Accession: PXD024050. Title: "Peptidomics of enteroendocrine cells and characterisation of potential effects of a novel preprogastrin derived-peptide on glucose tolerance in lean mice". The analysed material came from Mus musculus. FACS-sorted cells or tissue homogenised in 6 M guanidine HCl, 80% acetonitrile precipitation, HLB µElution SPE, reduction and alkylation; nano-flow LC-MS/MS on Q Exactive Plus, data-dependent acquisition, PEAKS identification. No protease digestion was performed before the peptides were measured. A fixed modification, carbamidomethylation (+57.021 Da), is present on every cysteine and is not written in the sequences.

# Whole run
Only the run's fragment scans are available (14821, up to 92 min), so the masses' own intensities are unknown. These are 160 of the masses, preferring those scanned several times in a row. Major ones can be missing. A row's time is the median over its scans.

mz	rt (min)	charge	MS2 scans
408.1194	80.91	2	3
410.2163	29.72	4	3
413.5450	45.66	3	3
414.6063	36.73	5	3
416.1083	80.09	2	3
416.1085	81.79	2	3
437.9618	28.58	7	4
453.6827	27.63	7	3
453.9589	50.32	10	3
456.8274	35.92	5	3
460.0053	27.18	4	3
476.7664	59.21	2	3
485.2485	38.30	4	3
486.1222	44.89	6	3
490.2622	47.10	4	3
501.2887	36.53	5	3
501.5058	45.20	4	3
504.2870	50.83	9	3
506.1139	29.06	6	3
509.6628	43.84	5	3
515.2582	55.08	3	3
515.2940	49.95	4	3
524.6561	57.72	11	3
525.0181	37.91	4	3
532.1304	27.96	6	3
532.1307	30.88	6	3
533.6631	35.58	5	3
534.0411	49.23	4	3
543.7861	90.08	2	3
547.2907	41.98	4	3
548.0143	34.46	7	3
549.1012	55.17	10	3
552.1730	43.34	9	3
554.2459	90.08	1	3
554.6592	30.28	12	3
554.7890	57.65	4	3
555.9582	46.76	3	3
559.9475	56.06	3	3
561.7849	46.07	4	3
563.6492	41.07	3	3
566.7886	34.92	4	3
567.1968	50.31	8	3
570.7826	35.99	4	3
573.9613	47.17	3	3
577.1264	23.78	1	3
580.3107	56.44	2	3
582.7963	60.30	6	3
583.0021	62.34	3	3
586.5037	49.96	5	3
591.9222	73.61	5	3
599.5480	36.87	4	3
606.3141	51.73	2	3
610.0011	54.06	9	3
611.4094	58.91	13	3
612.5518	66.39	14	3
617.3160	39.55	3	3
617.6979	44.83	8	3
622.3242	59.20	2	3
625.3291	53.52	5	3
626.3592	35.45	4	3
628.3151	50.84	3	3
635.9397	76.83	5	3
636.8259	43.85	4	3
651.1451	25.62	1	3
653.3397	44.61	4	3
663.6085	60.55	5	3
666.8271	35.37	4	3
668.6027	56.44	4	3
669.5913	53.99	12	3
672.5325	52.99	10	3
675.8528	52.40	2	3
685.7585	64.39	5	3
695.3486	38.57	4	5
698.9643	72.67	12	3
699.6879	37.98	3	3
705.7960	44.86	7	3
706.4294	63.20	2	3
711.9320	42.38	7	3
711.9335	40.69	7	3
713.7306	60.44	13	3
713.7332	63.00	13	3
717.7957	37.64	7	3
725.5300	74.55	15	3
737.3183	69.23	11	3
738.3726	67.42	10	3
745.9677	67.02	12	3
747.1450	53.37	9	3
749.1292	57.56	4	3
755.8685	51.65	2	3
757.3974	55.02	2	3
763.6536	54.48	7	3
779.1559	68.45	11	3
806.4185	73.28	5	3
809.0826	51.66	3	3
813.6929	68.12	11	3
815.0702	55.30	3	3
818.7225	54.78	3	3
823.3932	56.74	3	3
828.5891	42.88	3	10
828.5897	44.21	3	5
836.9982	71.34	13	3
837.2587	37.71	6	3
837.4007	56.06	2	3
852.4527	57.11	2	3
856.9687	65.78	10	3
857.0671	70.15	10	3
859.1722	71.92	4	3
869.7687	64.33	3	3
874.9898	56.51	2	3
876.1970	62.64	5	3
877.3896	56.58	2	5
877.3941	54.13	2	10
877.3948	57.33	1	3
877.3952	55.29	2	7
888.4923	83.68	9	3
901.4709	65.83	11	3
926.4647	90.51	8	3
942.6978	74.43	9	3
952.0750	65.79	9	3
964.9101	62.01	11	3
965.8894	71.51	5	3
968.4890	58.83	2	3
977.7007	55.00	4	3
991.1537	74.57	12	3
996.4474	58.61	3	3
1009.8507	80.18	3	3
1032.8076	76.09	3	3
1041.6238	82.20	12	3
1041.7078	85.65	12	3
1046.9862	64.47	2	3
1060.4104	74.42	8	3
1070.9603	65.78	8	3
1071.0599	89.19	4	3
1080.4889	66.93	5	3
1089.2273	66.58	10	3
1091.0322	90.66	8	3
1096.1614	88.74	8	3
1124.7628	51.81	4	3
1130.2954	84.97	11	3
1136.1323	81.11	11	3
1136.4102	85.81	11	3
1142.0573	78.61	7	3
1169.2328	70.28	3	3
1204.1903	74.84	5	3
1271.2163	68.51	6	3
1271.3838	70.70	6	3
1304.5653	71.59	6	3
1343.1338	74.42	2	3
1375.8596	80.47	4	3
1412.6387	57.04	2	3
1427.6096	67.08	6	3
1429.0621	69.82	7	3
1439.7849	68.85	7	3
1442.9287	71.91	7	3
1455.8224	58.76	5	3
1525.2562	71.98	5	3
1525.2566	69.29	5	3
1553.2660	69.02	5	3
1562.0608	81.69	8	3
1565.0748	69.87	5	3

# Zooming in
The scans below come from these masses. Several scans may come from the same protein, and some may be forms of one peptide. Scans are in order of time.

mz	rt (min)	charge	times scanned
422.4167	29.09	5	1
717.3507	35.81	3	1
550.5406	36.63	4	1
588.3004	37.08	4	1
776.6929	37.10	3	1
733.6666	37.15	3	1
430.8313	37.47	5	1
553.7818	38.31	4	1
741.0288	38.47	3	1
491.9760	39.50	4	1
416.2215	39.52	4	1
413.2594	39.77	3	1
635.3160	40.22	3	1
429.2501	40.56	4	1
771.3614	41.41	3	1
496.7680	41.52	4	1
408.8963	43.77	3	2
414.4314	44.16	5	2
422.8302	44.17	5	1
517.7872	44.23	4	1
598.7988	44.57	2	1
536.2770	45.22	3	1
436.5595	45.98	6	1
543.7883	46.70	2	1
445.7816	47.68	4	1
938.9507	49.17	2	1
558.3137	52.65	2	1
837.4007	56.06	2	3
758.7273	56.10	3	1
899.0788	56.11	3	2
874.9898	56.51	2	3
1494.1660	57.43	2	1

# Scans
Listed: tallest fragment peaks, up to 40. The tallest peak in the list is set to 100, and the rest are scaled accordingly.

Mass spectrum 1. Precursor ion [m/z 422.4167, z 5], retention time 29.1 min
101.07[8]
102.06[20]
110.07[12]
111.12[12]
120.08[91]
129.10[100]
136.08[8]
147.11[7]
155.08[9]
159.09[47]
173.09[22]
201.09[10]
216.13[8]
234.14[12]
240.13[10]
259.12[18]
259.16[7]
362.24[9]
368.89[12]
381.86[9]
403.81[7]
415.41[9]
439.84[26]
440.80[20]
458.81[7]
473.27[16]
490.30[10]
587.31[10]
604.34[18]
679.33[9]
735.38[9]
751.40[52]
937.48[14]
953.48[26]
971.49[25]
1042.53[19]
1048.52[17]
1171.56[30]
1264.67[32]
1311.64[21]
ID: AEKNRKDAEEWFNQKSK (99%)
From: Keratin, type I cytoskeletal 10 (Krt10, P02535) (or a close relative)
Annotation: 101.07 imm(Q), 102.06 imm(E), 120.08 imm(F), 129.10 y1-H2O, 147.11 y1, 159.09 imm(W), 173.09 a2, 201.09 b2, 216.13 y2-H2O, 234.14 y2, 362.24 y3, 473.27 y4-NH3, 490.30 y4, 587.31 y5-NH3, 604.34 y5, 679.33 b11²⁺, 751.40 y6, 937.48 y7, 1042.53 b9, 1048.52 y8-H2O, 1171.56 b10

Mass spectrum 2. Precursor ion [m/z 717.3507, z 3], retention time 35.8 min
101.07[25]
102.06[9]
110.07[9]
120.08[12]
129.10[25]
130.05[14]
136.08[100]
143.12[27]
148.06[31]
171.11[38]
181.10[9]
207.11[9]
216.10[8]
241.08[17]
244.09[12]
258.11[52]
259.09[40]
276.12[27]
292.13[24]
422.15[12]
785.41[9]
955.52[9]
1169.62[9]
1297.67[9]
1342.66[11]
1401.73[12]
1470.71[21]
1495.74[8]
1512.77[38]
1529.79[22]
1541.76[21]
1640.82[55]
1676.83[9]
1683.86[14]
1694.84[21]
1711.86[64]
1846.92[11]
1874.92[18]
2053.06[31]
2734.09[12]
ID: VAAGDDKKGIVDQSQQAYQE (99%)
From: 14-3-3 protein zeta/delta (Ywhaz, P63101)
Annotation: 102.06 imm(E), 130.05 y1-H2O, 136.08 imm(Y), 143.12 a2, 148.06 y1, 171.11 b2, 216.10 int(QS), 244.09 int(DQ), 258.11 y2-H2O, 259.09 y2-NH3, 276.12 y2, 292.13 int(YQ), 422.15 y3-NH3, 785.41 b8, 955.52 b10, 1169.62 b12, 1297.67 b13, 1495.74 b15-NH3, 1512.77 b15, 1640.82 b16, 1683.86 a17, 1694.84 b17-NH3, 1711.86 b17, 1846.92 a18, 1874.92 b18

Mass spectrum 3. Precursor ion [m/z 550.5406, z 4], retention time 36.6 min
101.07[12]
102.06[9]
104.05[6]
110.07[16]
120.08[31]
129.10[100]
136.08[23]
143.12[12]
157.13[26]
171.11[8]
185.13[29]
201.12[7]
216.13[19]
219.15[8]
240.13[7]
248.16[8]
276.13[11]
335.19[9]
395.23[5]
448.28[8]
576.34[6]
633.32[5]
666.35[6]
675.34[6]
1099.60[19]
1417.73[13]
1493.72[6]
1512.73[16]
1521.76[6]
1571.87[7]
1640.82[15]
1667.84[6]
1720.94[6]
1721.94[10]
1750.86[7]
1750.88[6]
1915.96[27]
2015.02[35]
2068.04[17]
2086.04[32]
ID: IAVFQKYSGKDGNNTQLSKT (99%)
From: Protein S100-A11 (S100a11, P50543)
Annotation: 101.07 imm(Q), 102.06 y1-H2O, 120.08 imm(F), 136.08 imm(Y), 143.12 int(AV-CO), 157.13 a2, 171.11 int(AV), 185.13 b2, 201.12 int(LS), 216.13 int(SK), 248.16 y2, 276.13 int(FQ), 335.19 y3, 448.28 y4, 576.34 y5, 675.34 y13²⁺, 1512.73 y14, 1640.82 y15, 1750.88 y16-H2O, 1915.96 y17, 2015.02 y18, 2068.04 y19-H2O, 2086.04 y19

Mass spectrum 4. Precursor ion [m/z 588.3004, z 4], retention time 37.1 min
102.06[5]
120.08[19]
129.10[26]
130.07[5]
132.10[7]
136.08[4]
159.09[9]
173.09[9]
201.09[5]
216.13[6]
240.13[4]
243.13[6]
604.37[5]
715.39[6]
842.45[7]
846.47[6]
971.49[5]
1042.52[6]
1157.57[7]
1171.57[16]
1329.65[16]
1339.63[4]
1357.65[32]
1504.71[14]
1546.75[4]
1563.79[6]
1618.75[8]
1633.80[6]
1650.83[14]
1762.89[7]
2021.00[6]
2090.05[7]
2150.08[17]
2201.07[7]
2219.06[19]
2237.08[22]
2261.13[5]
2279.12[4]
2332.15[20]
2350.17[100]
Against scan 1, this peptide measures about 242.13 Da heavier. Shared peaks include scan 1's b2, b9 and b10. Moved by the same mass: that scan's y3 to 604.37 (y5 here), y5 to 846.47 (y7 here).
ID: AEKNRKDAEEWFNQKSKEL (99%)
From: Keratin, type I cytoskeletal 10 (Krt10, P02535) (or a close relative)
Annotation: 102.06 imm(E), 120.08 imm(F), 132.10 y1, 159.09 imm(W), 173.09 a2, 201.09 b2, 216.13 int(KS), 243.13 y2-H2O, 604.37 y5, 715.39 y6-NH3, 842.45 b7, 846.47 y7, 1042.52 b9, 1171.57 b10, 1329.65 a11, 1339.63 b11-H2O, 1357.65 b11, 1504.71 b12, 1618.75 b13, 2090.05 b17, 2150.08 y17, 2201.07 b18-H2O, 2219.06 b18, 2261.13 y18-H2O, 2279.12 y18, 2350.17 parent

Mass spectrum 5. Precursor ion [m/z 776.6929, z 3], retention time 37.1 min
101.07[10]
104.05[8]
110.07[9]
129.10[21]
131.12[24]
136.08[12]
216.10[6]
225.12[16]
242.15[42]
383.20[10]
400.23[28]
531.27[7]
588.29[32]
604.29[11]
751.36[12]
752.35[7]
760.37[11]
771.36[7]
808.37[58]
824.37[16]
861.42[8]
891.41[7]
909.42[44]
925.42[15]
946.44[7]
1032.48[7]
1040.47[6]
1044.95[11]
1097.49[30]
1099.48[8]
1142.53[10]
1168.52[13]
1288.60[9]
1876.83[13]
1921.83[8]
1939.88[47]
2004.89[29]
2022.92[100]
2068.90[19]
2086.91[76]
ID: LQM[+15.9949]GTNRGASQAGMTGYGMPRQ (99%)
From: Transgelin-2 (Tagln2, Q9WVA4)
Annotation: 104.05 imm(M), 136.08 imm(Y), 216.10 int(TN), 225.12 b2-NH3, 242.15 b2, 383.20 y3-NH3, 400.23 y3, 531.27 y4, 588.29 y5, 751.36 y6, 808.37 y7, 891.41 y17²⁺, 909.42 y8, 1032.48 b10, 1040.47 y9, 1097.49 y10, 1099.48 y21-NH3²⁺, 1142.53 b11-H2O, 1168.52 y11, 1288.60 b13, 1939.88 y19, 2022.92 y20-CH4SO, 2068.90 y20-H2O, 2086.91 y20

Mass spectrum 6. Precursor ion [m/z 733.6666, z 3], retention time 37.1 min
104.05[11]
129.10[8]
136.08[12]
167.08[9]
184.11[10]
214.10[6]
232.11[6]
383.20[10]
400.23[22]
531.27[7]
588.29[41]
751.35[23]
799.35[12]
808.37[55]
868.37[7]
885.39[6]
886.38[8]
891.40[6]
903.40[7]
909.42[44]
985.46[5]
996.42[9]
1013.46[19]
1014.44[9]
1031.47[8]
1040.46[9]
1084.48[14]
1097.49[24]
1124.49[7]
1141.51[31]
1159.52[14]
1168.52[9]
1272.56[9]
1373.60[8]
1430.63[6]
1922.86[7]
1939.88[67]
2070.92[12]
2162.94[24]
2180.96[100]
Compared with scan 5, this peptide measures about 129.08 Da lighter. The peaks in common include that scan's y6, y7, y8, y9, y10, y11, y17²⁺ and y19. Moved by the same mass: that scan's b10 to 903.40 (b9 here), b13 to 1159.52 (b12 here).
ID: QMGTNRGASQAGMTGYGMPRQ (99%)
From: Transgelin-2 (Tagln2, Q9WVA4)
Annotation: 104.05 imm(M), 136.08 imm(Y), 232.11 a2, 383.20 y3-NH3, 400.23 y3, 531.27 y4, 588.29 y5, 751.35 y6, 799.35 b8-NH3, 808.37 y7, 885.39 b9-H2O, 886.38 b9-NH3, 891.40 y17²⁺, 903.40 b9, 909.42 y8, 1013.46 b10-H2O, 1014.44 b10-NH3, 1031.47 b10, 1040.46 y9, 1097.49 y10, 1141.51 b12-H2O, 1159.52 b12, 1168.52 y11, 1272.56 b13-H2O, 1373.60 b14-H2O, 1430.63 b15-H2O, 1922.86 y19-NH3, 1939.88 y19, 2070.92 y20

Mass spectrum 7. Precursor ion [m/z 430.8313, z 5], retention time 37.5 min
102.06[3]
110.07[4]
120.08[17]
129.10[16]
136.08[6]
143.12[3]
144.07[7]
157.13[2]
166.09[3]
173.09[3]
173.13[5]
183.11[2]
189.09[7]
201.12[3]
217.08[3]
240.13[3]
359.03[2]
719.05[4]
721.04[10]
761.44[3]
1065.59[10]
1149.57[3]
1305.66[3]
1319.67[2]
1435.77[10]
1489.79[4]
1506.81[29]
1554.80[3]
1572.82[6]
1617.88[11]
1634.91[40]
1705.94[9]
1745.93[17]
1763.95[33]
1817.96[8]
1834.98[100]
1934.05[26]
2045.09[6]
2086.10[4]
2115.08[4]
ID: DTVAEKALQEYRRKSRAE (90%)
From: Clusterin (Clu, Q06890)
Annotation: 102.06 imm(E), 136.08 imm(Y), 173.13 int(TV-CO), 183.11 int(TV-H2O), 189.09 a2, 201.12 int(TV), 217.08 b2, 1065.59 y8, 1305.66 y10-NH3, 1435.77 y11, 1489.79 y12-NH3, 1506.81 y12, 1617.88 y13-NH3, 1634.91 y13, 1745.93 y14-H2O, 1763.95 y14, 1817.96 y15-NH3, 1834.98 y15, 1934.05 y16

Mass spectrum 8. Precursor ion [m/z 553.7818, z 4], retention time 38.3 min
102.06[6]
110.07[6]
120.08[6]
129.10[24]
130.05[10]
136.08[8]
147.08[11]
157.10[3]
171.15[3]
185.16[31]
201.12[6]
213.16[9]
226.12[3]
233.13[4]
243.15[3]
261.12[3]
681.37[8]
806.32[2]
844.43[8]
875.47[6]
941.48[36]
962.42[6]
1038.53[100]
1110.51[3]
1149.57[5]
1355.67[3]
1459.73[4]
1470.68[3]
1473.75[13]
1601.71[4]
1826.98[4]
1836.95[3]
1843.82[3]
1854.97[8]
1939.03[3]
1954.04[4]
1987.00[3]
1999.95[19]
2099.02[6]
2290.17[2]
ID: IVGVNKMDSTEPPYSQKRY (99%)
From: Elongation factor 1-alpha 1 (Eef1a1, P10126)
Annotation: 102.06 imm(E), 129.10 int(VG-CO), 136.08 imm(Y), 157.10 int(VG), 185.16 a2, 213.16 b2, 233.13 int(PY-CO), 243.15 int(NK), 261.12 int(PY), 681.37 y5, 844.43 y6, 941.48 y7, 1038.53 y8, 1149.57 y9-H2O, 1470.68 y12, 1601.71 y13, 1999.95 y17, 2099.02 y18

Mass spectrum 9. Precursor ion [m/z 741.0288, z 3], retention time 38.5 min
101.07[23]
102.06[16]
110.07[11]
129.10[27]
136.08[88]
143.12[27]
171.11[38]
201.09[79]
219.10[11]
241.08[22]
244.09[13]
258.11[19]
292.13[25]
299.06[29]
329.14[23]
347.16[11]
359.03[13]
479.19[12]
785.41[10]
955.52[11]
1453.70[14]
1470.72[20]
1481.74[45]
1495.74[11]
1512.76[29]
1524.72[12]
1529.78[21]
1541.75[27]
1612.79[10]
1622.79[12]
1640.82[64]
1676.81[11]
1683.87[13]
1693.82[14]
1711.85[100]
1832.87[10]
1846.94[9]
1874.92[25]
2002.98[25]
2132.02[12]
Against scan 2, the neutral mass is about 71.03 Da heavier. Recurring here: scan 2's b2, b8, b10, b15, b16, b17 and b18. Moved by the same mass: that scan's y1 to 219.10 (y2 here), y2 to 347.16 (y3 here).
ID: VAAGDDKKGIVDQSQQAYQEA (90%)
From: 14-3-3 protein zeta/delta (Ywhaz, P63101)
Annotation: 102.06 imm(E), 136.08 imm(Y), 143.12 a2, 171.11 b2, 201.09 y2-H2O, 219.10 y2, 244.09 int(DQ), 258.11 int(QE), 292.13 int(YQ), 329.14 y3-H2O, 347.16 y3, 785.41 b8, 955.52 b10, 1495.74 b15-NH3, 1512.76 b15, 1640.82 b16, 1683.87 a17, 1711.85 b17, 1846.94 a18, 1874.92 b18, 2002.98 b19, 2132.02 b20

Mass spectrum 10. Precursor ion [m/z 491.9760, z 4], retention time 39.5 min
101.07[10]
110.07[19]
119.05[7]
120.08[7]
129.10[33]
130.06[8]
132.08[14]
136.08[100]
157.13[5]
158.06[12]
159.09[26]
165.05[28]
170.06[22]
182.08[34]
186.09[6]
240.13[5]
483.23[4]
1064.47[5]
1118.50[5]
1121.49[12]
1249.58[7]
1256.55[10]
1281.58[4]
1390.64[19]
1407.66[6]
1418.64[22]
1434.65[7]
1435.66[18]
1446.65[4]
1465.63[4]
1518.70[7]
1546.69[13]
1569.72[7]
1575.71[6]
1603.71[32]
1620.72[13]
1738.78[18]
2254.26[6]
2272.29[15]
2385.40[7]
ID: WGQKPWSQHYHQGYY (90%)
From: Heterogeneous nuclear ribonucleoprotein U (Hnrnpu, Q8VEK3)
Annotation: 101.07 imm(Q), 110.07 imm(H), 136.08 imm(Y), 159.09 imm(W), 182.08 y1, 186.09 int(GQ), 483.23 b4-NH3, 1118.50 b9-NH3, 1281.58 b10-NH3, 1418.64 b11-NH3, 1435.66 b11, 1465.63 y11, 1546.69 b12-NH3, 1575.71 y12-H2O, 1603.71 b13-NH3, 1620.72 b13

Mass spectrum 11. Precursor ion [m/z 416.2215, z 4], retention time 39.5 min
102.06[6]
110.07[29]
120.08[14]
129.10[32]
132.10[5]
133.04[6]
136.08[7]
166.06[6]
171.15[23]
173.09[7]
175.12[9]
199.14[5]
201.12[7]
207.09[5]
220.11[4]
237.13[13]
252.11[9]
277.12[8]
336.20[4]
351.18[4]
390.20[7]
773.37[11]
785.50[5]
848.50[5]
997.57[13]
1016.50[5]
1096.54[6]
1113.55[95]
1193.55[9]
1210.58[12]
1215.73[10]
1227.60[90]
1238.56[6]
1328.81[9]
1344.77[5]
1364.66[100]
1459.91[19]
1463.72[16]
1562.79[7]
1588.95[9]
ID: VVVHNPSRPWWER (99%)
From: Pancreatic alpha-amylase 2a5 (Amy2a5, P00688)
Annotation: 102.06 imm(E), 110.07 imm(H), 171.15 a2, 175.12 y1, 199.14 b2, 237.13 int(VH), 252.11 int(HN), 336.20 int(VVH), 351.18 int(VHN), 773.37 y5, 1016.50 y7, 1096.54 y8-NH3, 1113.55 y8, 1210.58 y9-NH3, 1227.60 y9, 1364.66 y10, 1463.72 y11, 1562.79 y12

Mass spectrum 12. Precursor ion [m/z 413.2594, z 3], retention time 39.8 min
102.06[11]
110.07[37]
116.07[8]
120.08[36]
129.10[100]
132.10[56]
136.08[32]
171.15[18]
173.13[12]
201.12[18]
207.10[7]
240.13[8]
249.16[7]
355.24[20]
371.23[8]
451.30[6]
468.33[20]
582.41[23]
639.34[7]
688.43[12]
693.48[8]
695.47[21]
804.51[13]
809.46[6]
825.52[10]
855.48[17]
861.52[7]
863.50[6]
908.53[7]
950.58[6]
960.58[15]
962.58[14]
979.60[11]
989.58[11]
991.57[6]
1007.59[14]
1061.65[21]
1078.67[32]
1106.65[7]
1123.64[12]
ID: VVRIPKEQGVL (95%)
From: ADP/ATP translocase 2 (Slc25a5, P51881)
Annotation: 102.06 imm(E), 132.10 y1, 171.15 a2, 355.24 b3, 451.30 b4-NH3, 468.33 b4, 639.34 int(PKEQGV), 693.48 b6, 804.51 b7-H2O, 950.58 b8, 979.60 a9, 989.58 b9-H2O, 1007.59 b9, 1078.67 a10, 1106.65 b10

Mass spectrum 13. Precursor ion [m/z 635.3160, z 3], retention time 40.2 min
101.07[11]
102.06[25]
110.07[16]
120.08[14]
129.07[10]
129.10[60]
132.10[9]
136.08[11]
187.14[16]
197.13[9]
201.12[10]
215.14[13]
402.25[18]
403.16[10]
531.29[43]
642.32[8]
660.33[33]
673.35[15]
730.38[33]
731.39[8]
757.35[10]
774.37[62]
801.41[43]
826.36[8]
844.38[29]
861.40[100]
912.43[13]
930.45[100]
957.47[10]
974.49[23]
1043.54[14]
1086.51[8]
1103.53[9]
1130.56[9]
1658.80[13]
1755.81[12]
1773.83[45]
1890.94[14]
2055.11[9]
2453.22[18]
ID: KSVTEQGAELSNEERNL (99%)
From: 14-3-3 protein zeta/delta (Ywhaz, P63101)
Annotation: 102.06 imm(E), 129.07 int(GA), 132.10 y1, 201.12 int(VT), 402.25 y3, 531.29 y4, 642.32 y5-H2O, 660.33 y5, 673.35 b6, 730.38 b7, 757.35 y6-NH3, 774.37 y6, 801.41 b8, 844.38 y7-NH3, 861.40 y7, 912.43 b9-H2O, 930.45 b9, 957.47 y8-NH3, 974.49 y8, 1043.54 b10, 1086.51 y9-NH3, 1103.53 y9, 1130.56 b11, 1658.80 b15, 1755.81 b16-NH3

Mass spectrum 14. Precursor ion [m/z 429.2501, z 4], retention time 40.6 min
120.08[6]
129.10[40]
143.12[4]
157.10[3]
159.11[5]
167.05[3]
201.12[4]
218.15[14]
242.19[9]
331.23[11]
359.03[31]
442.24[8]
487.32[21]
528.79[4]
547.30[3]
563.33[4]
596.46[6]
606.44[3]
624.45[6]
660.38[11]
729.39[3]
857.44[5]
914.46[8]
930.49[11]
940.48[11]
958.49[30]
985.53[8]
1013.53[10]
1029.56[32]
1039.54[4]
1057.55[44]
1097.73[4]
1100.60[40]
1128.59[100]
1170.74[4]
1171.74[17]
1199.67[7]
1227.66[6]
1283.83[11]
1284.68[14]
ID: AVRDMRQTVAVGVIKA (99%)
From: Elongation factor 1-alpha 1 (Eef1a1, P10126)
Annotation: 129.10 int(VG-CO), 143.12 a2, 157.10 int(VG), 201.12 y2-NH3, 218.15 y2, 242.19 int(IK), 331.23 y3, 442.24 b4, 487.32 y5, 857.44 b7, 930.49 a8, 940.48 b8-H2O, 958.49 b8, 1029.56 a9, 1039.54 b9-H2O, 1057.55 b9, 1100.60 a10, 1128.59 b10, 1199.67 a11, 1227.66 b11, 1284.68 b12

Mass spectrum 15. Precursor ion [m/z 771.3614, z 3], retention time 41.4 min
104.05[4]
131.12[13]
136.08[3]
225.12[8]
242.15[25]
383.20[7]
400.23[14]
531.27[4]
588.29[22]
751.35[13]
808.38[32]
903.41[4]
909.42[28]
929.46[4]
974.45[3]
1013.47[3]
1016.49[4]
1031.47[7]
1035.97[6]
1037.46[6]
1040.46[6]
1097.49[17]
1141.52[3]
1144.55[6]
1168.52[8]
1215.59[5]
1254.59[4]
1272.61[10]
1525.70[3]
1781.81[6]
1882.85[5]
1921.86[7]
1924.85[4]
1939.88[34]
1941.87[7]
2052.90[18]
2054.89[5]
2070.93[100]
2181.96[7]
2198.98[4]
Compared with scan 5, the neutral mass is about 15.99 Da lighter. Shared peaks include scan 5's y5, y6, y7, y8, y9, y10, y11 and y19. Shifted by that mass: that scan's b10 to 1016.49, b13 to 1272.61, y20 to 2070.93.
ID: LQMGTNRGASQAGMTGYGMPRQ (99%)
From: Transgelin-2 (Tagln2, Q9WVA4)
Annotation: 104.05 imm(M), 136.08 imm(Y), 225.12 b2-NH3, 242.15 b2, 383.20 y3-NH3, 400.23 y3, 531.27 y4, 588.29 y5, 751.35 y6, 808.38 y7, 909.42 y8, 929.46 b9, 1016.49 b10, 1035.97 y20²⁺, 1040.46 y9, 1097.49 y10, 1144.55 b11, 1168.52 y11, 1215.59 b12, 1254.59 b13-H2O, 1272.61 b13, 1781.81 b18, 1882.85 y18, 1921.86 y19-H2O, 1939.88 y19, 2052.90 y20-H2O, 2070.93 y20, 2181.96 y21-NH3, 2198.98 y21

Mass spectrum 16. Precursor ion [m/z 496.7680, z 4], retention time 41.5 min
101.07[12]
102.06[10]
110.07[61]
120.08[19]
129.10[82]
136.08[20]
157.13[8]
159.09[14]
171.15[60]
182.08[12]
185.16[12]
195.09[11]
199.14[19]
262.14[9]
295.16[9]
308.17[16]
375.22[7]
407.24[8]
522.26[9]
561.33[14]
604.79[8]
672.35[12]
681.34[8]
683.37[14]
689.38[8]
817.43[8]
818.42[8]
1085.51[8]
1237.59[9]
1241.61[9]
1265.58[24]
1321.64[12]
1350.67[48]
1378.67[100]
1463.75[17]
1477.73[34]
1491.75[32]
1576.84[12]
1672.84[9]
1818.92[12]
ID: VVIGHVDSGKSTTTGHLIY (60%); alternatively something else (40%)
From: Elongation factor 1-alpha 1 (Eef1a1, P10126) (or a close relative), if the peptide is right
Annotation: 110.07 imm(H), 136.08 imm(Y), 171.15 a2, 182.08 y1, 199.14 b2, 295.16 y2, 308.17 int(IGH), 407.24 int(VIGH), 681.34 y13-H2O²⁺, 1672.84 y16

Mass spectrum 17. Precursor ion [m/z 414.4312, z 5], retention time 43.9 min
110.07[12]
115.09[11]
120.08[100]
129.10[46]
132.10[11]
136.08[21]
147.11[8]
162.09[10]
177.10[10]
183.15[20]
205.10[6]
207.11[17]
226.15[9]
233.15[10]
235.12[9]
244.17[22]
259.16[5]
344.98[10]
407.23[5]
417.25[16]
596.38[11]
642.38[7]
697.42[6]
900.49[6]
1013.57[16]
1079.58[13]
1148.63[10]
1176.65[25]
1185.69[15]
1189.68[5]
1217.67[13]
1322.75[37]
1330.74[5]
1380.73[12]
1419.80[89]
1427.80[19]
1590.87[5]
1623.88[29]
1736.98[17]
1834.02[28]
ID: FSPIGFPHKRPHFLYPK (99%)
From: Clusterin (Clu, Q06890)
Annotation: 110.07 imm(H), 120.08 imm(F), 129.10 y1-H2O, 136.08 imm(Y), 147.11 y1, 177.10 int(GF-CO), 205.10 int(GF), 207.11 a2, 226.15 y2-H2O, 244.17 y2, 407.23 y3, 1185.69 y9, 1322.75 y10, 1419.80 y11, 1623.88 y13, 1736.98 y14, 1834.02 y15

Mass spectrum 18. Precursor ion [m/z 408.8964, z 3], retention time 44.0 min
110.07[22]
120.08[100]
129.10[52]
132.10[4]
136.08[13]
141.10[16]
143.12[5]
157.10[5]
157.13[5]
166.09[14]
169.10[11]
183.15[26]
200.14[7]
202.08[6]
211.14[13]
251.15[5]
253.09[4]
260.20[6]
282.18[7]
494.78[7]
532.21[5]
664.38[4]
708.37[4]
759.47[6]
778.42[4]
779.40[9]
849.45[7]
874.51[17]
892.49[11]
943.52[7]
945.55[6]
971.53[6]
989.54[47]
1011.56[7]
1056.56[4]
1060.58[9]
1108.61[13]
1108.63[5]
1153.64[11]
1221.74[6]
ID: APLAKVIHDNF (90%)
From: Glyceraldehyde-3-phosphate dehydrogenase (Gapdh, P16858)
Annotation: 110.07 imm(H), 120.08 imm(F), 141.10 a2, 166.09 y1, 169.10 b2, 282.18 b3, 532.21 y4, 945.55 b9, 1153.64 y10

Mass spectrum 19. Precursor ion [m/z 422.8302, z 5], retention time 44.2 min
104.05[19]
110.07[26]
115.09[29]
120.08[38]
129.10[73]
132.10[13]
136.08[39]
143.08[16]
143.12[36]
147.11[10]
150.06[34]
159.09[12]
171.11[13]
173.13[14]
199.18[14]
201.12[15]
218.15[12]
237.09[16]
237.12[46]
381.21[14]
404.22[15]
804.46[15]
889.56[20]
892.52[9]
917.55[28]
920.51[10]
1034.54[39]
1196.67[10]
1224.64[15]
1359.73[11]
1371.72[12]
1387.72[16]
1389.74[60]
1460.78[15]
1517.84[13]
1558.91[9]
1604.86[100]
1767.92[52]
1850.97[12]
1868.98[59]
ID: AAVTYSKPRLATFWHYAK (99%)
From: ATP synthase F(0) complex subunit g, mitochondrial (Atp5mg, Q9CPQ8)
Annotation: 110.07 imm(H), 115.09 a2, 120.08 imm(F), 129.10 y1-H2O, 136.08 imm(Y), 143.08 b2, 143.12 int(AV-CO), 147.11 y1, 159.09 imm(W), 171.11 int(AV), 201.12 y2-NH3, 218.15 y2, 381.21 y3, 1389.74 y11, 1517.84 y12, 1604.86 y13, 1767.92 y14, 1850.97 y15-H2O, 1868.98 y15

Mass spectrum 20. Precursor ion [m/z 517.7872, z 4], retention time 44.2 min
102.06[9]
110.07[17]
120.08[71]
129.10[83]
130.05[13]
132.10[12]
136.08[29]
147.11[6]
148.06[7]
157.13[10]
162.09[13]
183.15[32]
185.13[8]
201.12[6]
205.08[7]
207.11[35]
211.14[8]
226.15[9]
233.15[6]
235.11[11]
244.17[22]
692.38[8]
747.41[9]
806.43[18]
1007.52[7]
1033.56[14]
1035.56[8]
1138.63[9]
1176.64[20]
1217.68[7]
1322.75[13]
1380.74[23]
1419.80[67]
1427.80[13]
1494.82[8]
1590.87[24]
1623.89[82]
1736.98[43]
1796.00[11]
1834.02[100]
The same neutral mass as scan 17, at another charge and at about the same time. Shared peaks include that scan's y1, y2, y10, y11, y13, y14 and y15.
ID: FSPIGFPHKRPHFLYPK (90%)
From: Clusterin (Clu, Q06890)
Annotation: 110.07 imm(H), 120.08 imm(F), 129.10 y1-H2O, 136.08 imm(Y), 147.11 y1, 183.15 int(PI-CO), 207.11 a2, 211.14 int(PI), 226.15 y2-H2O, 235.11 b2, 244.17 y2, 692.38 b12-H2O²⁺, 1322.75 y10, 1419.80 y11, 1623.89 y13, 1736.98 y14, 1834.02 y15

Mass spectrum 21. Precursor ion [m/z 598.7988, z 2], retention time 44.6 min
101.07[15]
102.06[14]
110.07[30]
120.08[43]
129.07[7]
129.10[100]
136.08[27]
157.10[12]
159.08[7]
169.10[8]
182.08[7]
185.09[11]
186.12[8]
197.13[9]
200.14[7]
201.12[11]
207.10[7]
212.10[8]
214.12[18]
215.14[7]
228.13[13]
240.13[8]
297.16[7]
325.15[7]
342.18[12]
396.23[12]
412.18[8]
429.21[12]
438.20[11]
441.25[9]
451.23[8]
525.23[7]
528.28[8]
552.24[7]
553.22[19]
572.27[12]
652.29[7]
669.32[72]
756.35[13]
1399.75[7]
ID: GGVQVSPPNENV (90%)
From: Pancreatic alpha-amylase 2a5 (Amy2a5, P00688)
Annotation: 101.07 imm(Q), 102.06 imm(E), 186.12 a3, 214.12 b3, 325.15 b4-NH3, 342.18 b4, 438.20 int(PPNE), 441.25 b5, 528.28 b6, 552.24 int(PPNEN), 572.27 y5, 652.29 y6-NH3, 669.32 y6, 756.35 y7

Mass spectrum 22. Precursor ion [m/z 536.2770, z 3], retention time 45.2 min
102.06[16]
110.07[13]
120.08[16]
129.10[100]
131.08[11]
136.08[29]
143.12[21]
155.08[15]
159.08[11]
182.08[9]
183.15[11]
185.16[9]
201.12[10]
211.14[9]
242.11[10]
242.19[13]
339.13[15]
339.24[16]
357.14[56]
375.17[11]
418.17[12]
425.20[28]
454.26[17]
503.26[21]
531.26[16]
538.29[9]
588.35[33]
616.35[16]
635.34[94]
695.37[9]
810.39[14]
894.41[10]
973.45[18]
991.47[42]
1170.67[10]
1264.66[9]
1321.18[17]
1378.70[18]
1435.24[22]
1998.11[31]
ID: IKCTIPGSDPLKDY (99%)
From: Phospholipase A2 (Pla2g1b, Q9Z0Y2)
Annotation: 136.08 imm(Y), 182.08 y1, 242.11 int(PGS), 242.19 b2, 339.24 int(PLK), 357.14 int(PGSD), 375.17 int(CTI), 425.20 y3, 454.26 int(DPLK), 503.26 b4, 538.29 y4, 588.35 a5, 616.35 b5, 635.34 y5, 894.41 y8, 991.47 y9

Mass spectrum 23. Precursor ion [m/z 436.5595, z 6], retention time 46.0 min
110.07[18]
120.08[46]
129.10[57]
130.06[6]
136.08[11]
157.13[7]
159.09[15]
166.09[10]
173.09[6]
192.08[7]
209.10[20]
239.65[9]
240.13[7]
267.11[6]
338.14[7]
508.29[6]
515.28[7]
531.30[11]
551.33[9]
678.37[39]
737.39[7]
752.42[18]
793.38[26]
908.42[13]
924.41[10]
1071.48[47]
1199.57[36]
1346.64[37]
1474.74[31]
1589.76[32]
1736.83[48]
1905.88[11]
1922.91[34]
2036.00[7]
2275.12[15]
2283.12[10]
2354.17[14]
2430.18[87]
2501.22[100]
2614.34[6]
ID: LAHEKIWFDKFKYDDAERRF (99%)
From: Elongation factor 1-delta (Eef1d, P57776)
Annotation: 110.07 imm(H), 120.08 imm(F), 136.08 imm(Y), 157.13 a2, 159.09 imm(W), 166.09 y1, 209.10 int(AH), 239.65 y3²⁺, 267.11 int(HE), 338.14 int(AHE), 515.28 b12³⁺, 678.37 y5, 908.42 y7, 1071.48 y8, 1199.57 y9, 1346.64 y10, 1474.74 y11, 1589.76 y12, 1736.83 y13, 1905.88 y14-NH3, 1922.91 y14, 2036.00 y15, 2275.12 b18-H2O, 2430.18 y18, 2501.22 y19

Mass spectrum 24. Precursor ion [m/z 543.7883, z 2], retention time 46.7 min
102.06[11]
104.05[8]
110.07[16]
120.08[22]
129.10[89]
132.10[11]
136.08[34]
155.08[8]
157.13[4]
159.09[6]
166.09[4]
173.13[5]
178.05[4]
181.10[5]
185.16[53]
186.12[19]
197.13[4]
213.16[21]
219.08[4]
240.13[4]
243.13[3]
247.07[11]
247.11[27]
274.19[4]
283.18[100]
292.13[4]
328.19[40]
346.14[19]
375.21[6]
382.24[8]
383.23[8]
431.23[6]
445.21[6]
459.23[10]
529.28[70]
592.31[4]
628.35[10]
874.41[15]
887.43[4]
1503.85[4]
ID: IVDMVPGKPM (99%)
From: Elongation factor 1-alpha 1 (Eef1a1, P10126)
Annotation: 104.05 imm(M), 185.16 a2, 213.16 b2, 247.11 y2, 283.18 int(PGK), 328.19 b3, 346.14 int(VDM), 375.21 y3, 382.24 int(VPGK), 431.23 a4, 445.21 int(VDMV), 459.23 b4, 529.28 y5, 628.35 y6, 874.41 y8

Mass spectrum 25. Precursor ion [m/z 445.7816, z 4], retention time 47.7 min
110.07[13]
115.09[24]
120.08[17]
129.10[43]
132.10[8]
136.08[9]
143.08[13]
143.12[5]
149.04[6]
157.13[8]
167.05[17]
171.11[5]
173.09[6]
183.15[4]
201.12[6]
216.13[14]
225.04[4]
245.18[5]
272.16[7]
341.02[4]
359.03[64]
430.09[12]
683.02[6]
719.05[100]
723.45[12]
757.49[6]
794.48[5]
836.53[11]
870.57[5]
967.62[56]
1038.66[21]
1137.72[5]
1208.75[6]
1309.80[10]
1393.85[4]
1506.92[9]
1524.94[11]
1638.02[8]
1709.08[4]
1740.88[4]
ID: AAISKTAVAPIERVKLL (99%)
From: ADP/ATP translocase 2 (Slc25a5, P51881)
Annotation: 115.09 a2, 132.10 y1, 143.08 b2, 245.18 y2, 272.16 int(AIS), 723.45 int(PIERVK), 757.49 y6, 870.57 y7, 967.62 y8, 1038.66 y9, 1137.72 y10, 1208.75 y11, 1309.80 y12, 1506.92 y14-H2O, 1524.94 y14, 1638.02 y15, 1709.08 y16

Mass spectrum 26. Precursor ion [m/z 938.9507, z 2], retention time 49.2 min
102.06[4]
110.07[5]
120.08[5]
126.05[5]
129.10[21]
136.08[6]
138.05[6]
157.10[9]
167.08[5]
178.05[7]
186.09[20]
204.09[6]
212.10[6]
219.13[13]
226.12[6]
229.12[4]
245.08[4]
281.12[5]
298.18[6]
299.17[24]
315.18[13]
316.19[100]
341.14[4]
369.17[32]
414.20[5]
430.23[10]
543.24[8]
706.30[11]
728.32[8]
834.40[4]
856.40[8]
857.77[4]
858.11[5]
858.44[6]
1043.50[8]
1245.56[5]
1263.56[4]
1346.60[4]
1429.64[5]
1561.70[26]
ID: NAIDEYKPQDATTNPSL (99%)
From: Transaldolase (Taldo1, Q93092)
Annotation: 102.06 imm(E), 136.08 imm(Y), 186.09 b2, 212.10 int(NP), 219.13 y2, 226.12 int(PQ), 229.12 int(ID), 245.08 int(DE), 298.18 y3-H2O, 299.17 b3, 316.19 y3, 341.14 int(PQD), 414.20 b4, 430.23 y4, 543.24 b5, 706.30 b6, 834.40 b7, 1043.50 y10, 1245.56 b11, 1561.70 b14

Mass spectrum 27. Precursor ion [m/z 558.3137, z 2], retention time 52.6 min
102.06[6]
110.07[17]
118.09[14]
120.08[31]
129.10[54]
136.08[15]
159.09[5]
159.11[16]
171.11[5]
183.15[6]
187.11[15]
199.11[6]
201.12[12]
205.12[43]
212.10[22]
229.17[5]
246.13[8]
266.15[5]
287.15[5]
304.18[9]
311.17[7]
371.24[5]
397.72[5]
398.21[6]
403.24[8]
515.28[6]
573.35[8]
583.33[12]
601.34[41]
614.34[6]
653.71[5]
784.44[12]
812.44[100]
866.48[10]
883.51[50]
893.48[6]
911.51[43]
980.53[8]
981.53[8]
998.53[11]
ID: FRVPTPNVSV (95%)
From: Glyceraldehyde-3-phosphate dehydrogenase (Gapdh, P16858) (or a close relative)
Annotation: 118.09 y1, 120.08 imm(F), 171.11 int(PT-CO), 187.11 y2-H2O, 199.11 int(PT), 205.12 y2, 212.10 int(PN), 287.15 b2-NH3, 304.18 b2, 311.17 int(PNV), 397.72 b7-H2O²⁺, 398.21 b7-NH3²⁺, 403.24 b3, 515.28 y5, 573.35 a5, 583.33 b5-H2O, 601.34 b5, 784.44 a7, 812.44 b7, 883.51 a8, 911.51 b8, 980.53 b9-H2O, 981.53 b9-H2O 13C, 998.53 b9

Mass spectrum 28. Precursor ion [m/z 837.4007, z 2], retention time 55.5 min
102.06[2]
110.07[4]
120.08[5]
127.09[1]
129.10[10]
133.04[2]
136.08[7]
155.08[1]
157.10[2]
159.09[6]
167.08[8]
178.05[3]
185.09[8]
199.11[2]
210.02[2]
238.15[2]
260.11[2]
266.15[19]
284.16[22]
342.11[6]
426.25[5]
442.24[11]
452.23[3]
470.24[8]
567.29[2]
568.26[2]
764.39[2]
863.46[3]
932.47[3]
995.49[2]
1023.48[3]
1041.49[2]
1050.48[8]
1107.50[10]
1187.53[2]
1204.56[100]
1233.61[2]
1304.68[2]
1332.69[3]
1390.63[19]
ID: PSVWPGPCRPVVCY (99%)
From: Small proline-rich protein 2A1 (Sprr2a1, Q9CQK8)
Annotation: 127.09 int(PG-CO), 133.04 imm(C(cam)), 136.08 imm(Y), 155.08 int(PG), 157.10 a2, 159.09 imm(W), 167.08 b2-H2O, 185.09 b2, 260.11 int(VC), 266.15 b3-H2O, 284.16 b3, 342.11 y2, 442.24 a4, 452.23 b4-H2O, 470.24 b4, 567.29 b5, 568.26 int(PGPCR), 1050.48 y8, 1107.50 y9, 1187.53 y10-NH3, 1204.56 y10, 1233.61 b11, 1304.68 a12, 1332.69 b12, 1390.63 y11

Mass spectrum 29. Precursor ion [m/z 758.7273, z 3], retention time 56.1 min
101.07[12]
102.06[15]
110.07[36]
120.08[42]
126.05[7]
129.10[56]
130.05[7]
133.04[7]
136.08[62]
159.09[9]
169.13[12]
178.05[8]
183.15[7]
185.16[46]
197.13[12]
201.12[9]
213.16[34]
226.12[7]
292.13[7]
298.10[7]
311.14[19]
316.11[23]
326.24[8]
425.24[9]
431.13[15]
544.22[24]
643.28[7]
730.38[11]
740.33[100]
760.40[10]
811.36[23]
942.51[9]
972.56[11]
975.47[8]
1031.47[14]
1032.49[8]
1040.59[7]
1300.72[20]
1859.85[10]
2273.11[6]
ID: VIILNHPGQISAGYAPVLDCH (99%)
From: Elongation factor 1-alpha 1 (Eef1a1, P10126)
Annotation: 110.07 imm(H), 133.04 imm(C(cam)), 136.08 imm(Y), 169.13 int(PV-CO), 185.16 a2, 197.13 int(PV), 201.12 int(IS), 213.16 b2, 292.13 int(AGY), 298.10 y2-H2O, 316.11 y2, 326.24 b3, 425.24 int(PVLD), 431.13 y3, 544.22 y4, 643.28 y5, 740.33 y6, 811.36 y7, 972.56 b9, 1300.72 b13

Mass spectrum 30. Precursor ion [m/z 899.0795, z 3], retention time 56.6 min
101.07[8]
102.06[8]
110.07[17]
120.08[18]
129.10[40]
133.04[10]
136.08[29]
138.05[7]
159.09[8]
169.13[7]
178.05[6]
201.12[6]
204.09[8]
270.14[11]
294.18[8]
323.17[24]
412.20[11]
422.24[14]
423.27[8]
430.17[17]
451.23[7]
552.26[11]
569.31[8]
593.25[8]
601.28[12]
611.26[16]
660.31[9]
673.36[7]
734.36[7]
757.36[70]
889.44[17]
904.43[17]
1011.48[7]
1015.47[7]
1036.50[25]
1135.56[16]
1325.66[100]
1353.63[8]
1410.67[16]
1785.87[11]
ID: QCPPQPWQSTCPPVQFPPCQQK (60%); alternatively something else (40%)
From: Small proline-rich protein 2A1 (Sprr2a1, Q9CQK8), if the peptide is right
Annotation: 101.07 a1, 120.08 imm(F), 129.10 y1-H2O, 133.04 imm(C(cam)), 159.09 imm(W), 294.18 int(PPV), 323.17 int(PPQ), 412.20 int(QPW), 422.24 int(PPVQ), 569.31 int(PPVQF), 593.25 b5-H2O, 611.26 b5, 660.31 y5, 734.36 int(PPQPWQ), 757.36 y6, 904.43 y7, 1015.47 y8-NH3, 1325.66 y11

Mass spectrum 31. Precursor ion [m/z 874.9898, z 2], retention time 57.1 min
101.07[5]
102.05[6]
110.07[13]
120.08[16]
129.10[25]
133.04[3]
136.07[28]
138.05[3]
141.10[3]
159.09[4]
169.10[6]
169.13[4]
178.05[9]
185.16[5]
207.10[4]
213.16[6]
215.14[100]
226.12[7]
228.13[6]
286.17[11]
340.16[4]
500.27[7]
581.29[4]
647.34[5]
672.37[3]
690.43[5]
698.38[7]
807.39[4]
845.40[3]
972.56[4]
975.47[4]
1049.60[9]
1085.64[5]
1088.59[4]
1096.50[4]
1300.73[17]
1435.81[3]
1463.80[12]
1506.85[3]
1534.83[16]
Against scan 29, this peptide measures about 525.20 Da lighter. Recurring here: that scan's b2, b9 and b13. Moved by the same mass: that scan's y6 to 215.14 (y2 here), y7 to 286.17 (y3 here).
ID: VIILNHPGQISAGYAPV (90%)
From: Elongation factor 1-alpha 1 (Eef1a1, P10126)
Annotation: 101.07 imm(Q), 110.07 imm(H), 136.07 imm(Y), 141.10 int(AP-CO), 169.10 int(AP), 185.16 a2, 213.16 b2, 215.14 y2, 228.13 int(LN), 286.17 y3, 690.43 b6, 972.56 b9, 1085.64 b10, 1300.73 b13, 1463.80 b14, 1534.83 b15

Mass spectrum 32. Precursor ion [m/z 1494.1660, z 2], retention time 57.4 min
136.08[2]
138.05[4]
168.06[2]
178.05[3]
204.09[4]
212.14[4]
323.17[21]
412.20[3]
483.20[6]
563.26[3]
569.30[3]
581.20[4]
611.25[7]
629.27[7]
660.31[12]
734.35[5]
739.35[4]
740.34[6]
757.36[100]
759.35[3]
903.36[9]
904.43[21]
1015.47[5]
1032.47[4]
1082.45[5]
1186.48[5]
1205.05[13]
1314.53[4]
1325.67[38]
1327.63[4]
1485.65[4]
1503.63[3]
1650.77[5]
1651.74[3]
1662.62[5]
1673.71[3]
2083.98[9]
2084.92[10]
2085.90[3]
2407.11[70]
ID: YEQCPPQPWQSTCPPVQFPPCQQK (90%)
From: Small proline-rich protein 2A1 (Sprr2a1, Q9CQK8)
Annotation: 136.08 imm(Y), 323.17 int(PPQ), 412.20 int(QPW), 483.20 int(QCPP), 563.26 y4, 569.30 int(PPVQF), 581.20 b4, 611.25 int(PPCQQ), 660.31 y5, 734.35 int(PPQPWQ), 740.34 y6-NH3, 757.36 y6, 903.36 b7, 904.43 y7, 1015.47 y8-NH3, 1032.47 y8, 1186.48 b9, 1314.53 b10, 1325.67 y11, 1485.65 parent-NH3²⁺, 2084.92 y17, 2407.11 y20

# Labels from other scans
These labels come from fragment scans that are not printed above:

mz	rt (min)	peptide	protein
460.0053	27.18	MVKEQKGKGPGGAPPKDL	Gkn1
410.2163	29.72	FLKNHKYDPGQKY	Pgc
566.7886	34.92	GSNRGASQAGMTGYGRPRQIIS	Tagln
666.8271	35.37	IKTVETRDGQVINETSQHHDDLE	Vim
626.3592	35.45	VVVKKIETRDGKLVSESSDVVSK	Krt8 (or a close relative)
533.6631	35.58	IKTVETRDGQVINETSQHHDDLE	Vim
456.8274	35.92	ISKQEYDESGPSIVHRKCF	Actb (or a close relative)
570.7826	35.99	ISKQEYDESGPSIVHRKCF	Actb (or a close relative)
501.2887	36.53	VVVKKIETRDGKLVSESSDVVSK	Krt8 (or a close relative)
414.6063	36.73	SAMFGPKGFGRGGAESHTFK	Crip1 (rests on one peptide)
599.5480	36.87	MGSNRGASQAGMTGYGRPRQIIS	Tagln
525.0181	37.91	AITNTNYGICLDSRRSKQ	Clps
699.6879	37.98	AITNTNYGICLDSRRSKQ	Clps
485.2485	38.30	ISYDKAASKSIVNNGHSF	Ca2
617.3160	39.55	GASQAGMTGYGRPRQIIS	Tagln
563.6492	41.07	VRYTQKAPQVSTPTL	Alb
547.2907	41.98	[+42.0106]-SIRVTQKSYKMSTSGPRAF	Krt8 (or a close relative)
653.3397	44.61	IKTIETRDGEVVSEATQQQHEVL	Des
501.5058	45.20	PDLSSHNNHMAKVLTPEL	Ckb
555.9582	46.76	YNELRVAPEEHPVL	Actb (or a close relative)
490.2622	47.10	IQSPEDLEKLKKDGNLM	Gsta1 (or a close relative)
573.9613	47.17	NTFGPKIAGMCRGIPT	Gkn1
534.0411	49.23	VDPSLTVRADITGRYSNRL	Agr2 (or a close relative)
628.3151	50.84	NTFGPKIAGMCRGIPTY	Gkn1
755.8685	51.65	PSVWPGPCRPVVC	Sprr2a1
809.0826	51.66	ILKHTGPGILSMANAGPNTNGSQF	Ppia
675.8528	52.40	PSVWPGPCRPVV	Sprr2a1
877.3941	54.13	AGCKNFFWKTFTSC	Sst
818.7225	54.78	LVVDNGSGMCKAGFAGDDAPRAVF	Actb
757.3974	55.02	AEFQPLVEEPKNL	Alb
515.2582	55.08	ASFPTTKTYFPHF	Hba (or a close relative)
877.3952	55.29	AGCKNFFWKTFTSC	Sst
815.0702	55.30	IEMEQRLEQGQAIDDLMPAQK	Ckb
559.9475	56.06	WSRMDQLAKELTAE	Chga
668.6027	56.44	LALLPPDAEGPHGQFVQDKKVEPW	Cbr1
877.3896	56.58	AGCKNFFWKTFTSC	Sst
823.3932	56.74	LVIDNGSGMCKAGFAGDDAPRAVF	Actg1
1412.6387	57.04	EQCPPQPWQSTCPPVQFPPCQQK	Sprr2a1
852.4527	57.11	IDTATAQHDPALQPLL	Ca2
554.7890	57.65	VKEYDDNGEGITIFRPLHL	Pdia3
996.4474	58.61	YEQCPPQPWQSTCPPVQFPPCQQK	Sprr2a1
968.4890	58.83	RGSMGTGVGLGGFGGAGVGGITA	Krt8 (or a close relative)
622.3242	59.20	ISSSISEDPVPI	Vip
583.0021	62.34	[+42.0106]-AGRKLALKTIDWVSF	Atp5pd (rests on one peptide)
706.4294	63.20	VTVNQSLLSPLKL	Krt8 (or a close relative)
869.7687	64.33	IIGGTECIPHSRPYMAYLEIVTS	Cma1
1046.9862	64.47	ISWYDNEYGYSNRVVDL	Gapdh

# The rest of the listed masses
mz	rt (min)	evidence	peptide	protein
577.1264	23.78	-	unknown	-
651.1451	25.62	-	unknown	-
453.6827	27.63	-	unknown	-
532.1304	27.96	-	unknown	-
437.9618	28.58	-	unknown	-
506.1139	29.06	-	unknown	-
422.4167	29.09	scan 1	AEKNRKDAEEWFNQKSK	Krt10 (or a close relative)
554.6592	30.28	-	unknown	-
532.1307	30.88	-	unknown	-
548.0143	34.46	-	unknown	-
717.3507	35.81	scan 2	VAAGDDKKGIVDQSQQAYQE	Ywhaz
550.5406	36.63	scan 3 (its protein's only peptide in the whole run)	IAVFQKYSGKDGNNTQLSKT	S100a11 (rests on one peptide)
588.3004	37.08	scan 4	AEKNRKDAEEWFNQKSKEL	Krt10 (or a close relative)
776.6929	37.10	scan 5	LQM[+15.9949]GTNRGASQAGMTGYGMPRQ	Tagln2
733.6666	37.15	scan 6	QMGTNRGASQAGMTGYGMPRQ	Tagln2
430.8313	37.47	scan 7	DTVAEKALQEYRRKSRAE	Clu
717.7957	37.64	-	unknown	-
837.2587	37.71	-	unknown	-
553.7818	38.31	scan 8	IVGVNKMDSTEPPYSQKRY	Eef1a1
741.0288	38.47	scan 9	VAAGDDKKGIVDQSQQAYQEA	Ywhaz
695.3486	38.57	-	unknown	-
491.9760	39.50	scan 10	WGQKPWSQHYHQGYY	Hnrnpu
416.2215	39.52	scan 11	VVVHNPSRPWWER	Amy2a5
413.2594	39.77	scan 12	VVRIPKEQGVL	Slc25a5
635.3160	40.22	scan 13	KSVTEQGAELSNEERNL	Ywhaz
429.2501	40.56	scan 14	AVRDMRQTVAVGVIKA	Eef1a1
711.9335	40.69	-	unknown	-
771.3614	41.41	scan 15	LQMGTNRGASQAGMTGYGMPRQ	Tagln2
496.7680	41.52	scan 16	VVIGHVDSGKSTTTGHLIY (uncertain)	Eef1a1 (or a close relative), if the peptide is right
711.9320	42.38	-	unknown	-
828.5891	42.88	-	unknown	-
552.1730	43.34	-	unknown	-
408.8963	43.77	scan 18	APLAKVIHDNF	Gapdh
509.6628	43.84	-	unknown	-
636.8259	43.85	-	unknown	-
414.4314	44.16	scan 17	FSPIGFPHKRPHFLYPK	Clu
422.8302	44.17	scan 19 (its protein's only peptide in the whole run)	AAVTYSKPRLATFWHYAK	Atp5mg (rests on one peptide)
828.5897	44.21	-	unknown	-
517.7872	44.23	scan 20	FSPIGFPHKRPHFLYPK	Clu
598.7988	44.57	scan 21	GGVQVSPPNENV	Amy2a5
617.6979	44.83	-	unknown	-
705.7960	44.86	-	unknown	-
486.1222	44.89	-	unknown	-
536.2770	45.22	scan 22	IKCTIPGSDPLKDY	Pla2g1b
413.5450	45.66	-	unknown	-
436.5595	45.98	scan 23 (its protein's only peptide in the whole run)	LAHEKIWFDKFKYDDAERRF	Eef1d (rests on one peptide)
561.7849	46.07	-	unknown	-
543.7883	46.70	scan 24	IVDMVPGKPM	Eef1a1
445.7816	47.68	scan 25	AAISKTAVAPIERVKLL	Slc25a5
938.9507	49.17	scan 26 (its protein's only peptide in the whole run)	NAIDEYKPQDATTNPSL	Taldo1 (rests on one peptide)
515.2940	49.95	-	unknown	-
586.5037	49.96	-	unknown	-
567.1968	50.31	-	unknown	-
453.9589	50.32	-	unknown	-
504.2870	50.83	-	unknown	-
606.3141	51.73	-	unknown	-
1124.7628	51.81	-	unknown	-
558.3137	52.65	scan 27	FRVPTPNVSV	Gapdh (or a close relative)
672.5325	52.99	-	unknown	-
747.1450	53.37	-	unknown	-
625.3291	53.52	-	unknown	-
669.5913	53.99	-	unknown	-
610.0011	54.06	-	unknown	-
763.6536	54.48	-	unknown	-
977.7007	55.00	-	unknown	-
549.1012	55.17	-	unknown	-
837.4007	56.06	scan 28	PSVWPGPCRPVVCY	Sprr2a1
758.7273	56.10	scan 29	VIILNHPGQISAGYAPVLDCH	Eef1a1
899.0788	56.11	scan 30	QCPPQPWQSTCPPVQFPPCQQK (uncertain)	Sprr2a1, if the peptide is right
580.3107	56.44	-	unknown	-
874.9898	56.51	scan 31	VIILNHPGQISAGYAPV	Eef1a1
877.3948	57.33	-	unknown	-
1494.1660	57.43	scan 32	YEQCPPQPWQSTCPPVQFPPCQQK	Sprr2a1
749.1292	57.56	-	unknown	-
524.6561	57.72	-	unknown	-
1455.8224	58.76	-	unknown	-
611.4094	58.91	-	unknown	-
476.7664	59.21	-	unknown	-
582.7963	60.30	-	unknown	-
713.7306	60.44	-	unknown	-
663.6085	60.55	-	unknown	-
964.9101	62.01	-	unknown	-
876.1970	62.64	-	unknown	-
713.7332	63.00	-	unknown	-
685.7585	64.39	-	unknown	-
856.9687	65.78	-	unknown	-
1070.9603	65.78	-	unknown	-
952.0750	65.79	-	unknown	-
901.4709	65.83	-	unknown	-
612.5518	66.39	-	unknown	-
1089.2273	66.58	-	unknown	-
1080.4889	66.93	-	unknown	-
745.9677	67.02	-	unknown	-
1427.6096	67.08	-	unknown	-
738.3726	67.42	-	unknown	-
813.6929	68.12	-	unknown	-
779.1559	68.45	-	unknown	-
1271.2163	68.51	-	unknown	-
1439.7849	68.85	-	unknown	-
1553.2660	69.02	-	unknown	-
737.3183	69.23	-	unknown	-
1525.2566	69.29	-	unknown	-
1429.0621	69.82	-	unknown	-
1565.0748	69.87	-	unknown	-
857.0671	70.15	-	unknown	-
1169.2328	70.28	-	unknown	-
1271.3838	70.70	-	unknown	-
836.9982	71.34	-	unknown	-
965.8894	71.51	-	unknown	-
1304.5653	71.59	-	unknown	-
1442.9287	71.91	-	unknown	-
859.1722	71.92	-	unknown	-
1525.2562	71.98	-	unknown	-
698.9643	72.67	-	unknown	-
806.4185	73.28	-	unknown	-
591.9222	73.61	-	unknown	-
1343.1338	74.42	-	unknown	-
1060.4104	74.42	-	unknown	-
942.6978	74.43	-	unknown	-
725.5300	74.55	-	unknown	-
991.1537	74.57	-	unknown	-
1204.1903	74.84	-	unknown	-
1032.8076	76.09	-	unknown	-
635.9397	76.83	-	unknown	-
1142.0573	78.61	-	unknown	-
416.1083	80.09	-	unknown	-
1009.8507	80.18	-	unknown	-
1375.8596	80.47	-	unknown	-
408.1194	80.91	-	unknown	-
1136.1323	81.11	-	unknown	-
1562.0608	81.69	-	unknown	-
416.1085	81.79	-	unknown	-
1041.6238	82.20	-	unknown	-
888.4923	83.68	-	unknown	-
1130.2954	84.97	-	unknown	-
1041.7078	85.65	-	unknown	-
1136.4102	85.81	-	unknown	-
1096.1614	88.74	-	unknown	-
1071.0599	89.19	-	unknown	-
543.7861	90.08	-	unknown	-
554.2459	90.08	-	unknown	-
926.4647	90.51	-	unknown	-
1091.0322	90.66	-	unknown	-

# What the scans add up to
- Scans 1 and 4: 2 peptides of Keratin, type I cytoskeletal 10 (Krt10, P02535). These scans cover residues 327-345 of its 570 residues.
- Scans 2, 9 and 13: 3 peptides of 14-3-3 protein zeta/delta (Ywhaz, P63101). These scans cover residues 27-43 and 132-152 of its 245 residues.
- Scans 5, 6 and 15: 2 peptides of Transgelin-2 (Tagln2, Q9WVA4). These scans cover residues 176-197 of its 199 residues.
- Scans 7, 17 and 20: 2 peptides of Clusterin (Clu, Q06890). These scans cover residues 205-221 and 431-448 of its 448 residues.
- Scans 8, 14, 24, 29 and 31: 5 peptides of Elongation factor 1-alpha 1 (Eef1a1, P10126). These scans cover residues 149-167, 344-364, 401-410 and 425-440 of its 462 residues. Scan 16 may belong here too.
- Scans 11 and 21: 2 peptides of Pancreatic alpha-amylase 2a5 (Amy2a5, P00688). These scans cover residues 53-76 of its 508 residues.
- Scans 12 and 25: 2 peptides of ADP/ATP translocase 2 (Slc25a5, P51881). These scans cover residues 19-35 and 58-68 of its 298 residues.
- Scans 18 and 27: 2 peptides of Glyceraldehyde-3-phosphate dehydrogenase (Gapdh, P16858). These scans cover residues 156-166 and 231-240 of its 333 residues. 1 of the peptides could also come from a close relative.
- Scans 28 and 32: 2 peptides of Small proline-rich protein 2A1 (Sprr2a1, Q9CQK8). These scans cover residues 47-83 of its 83 residues. Scan 30 may belong here too.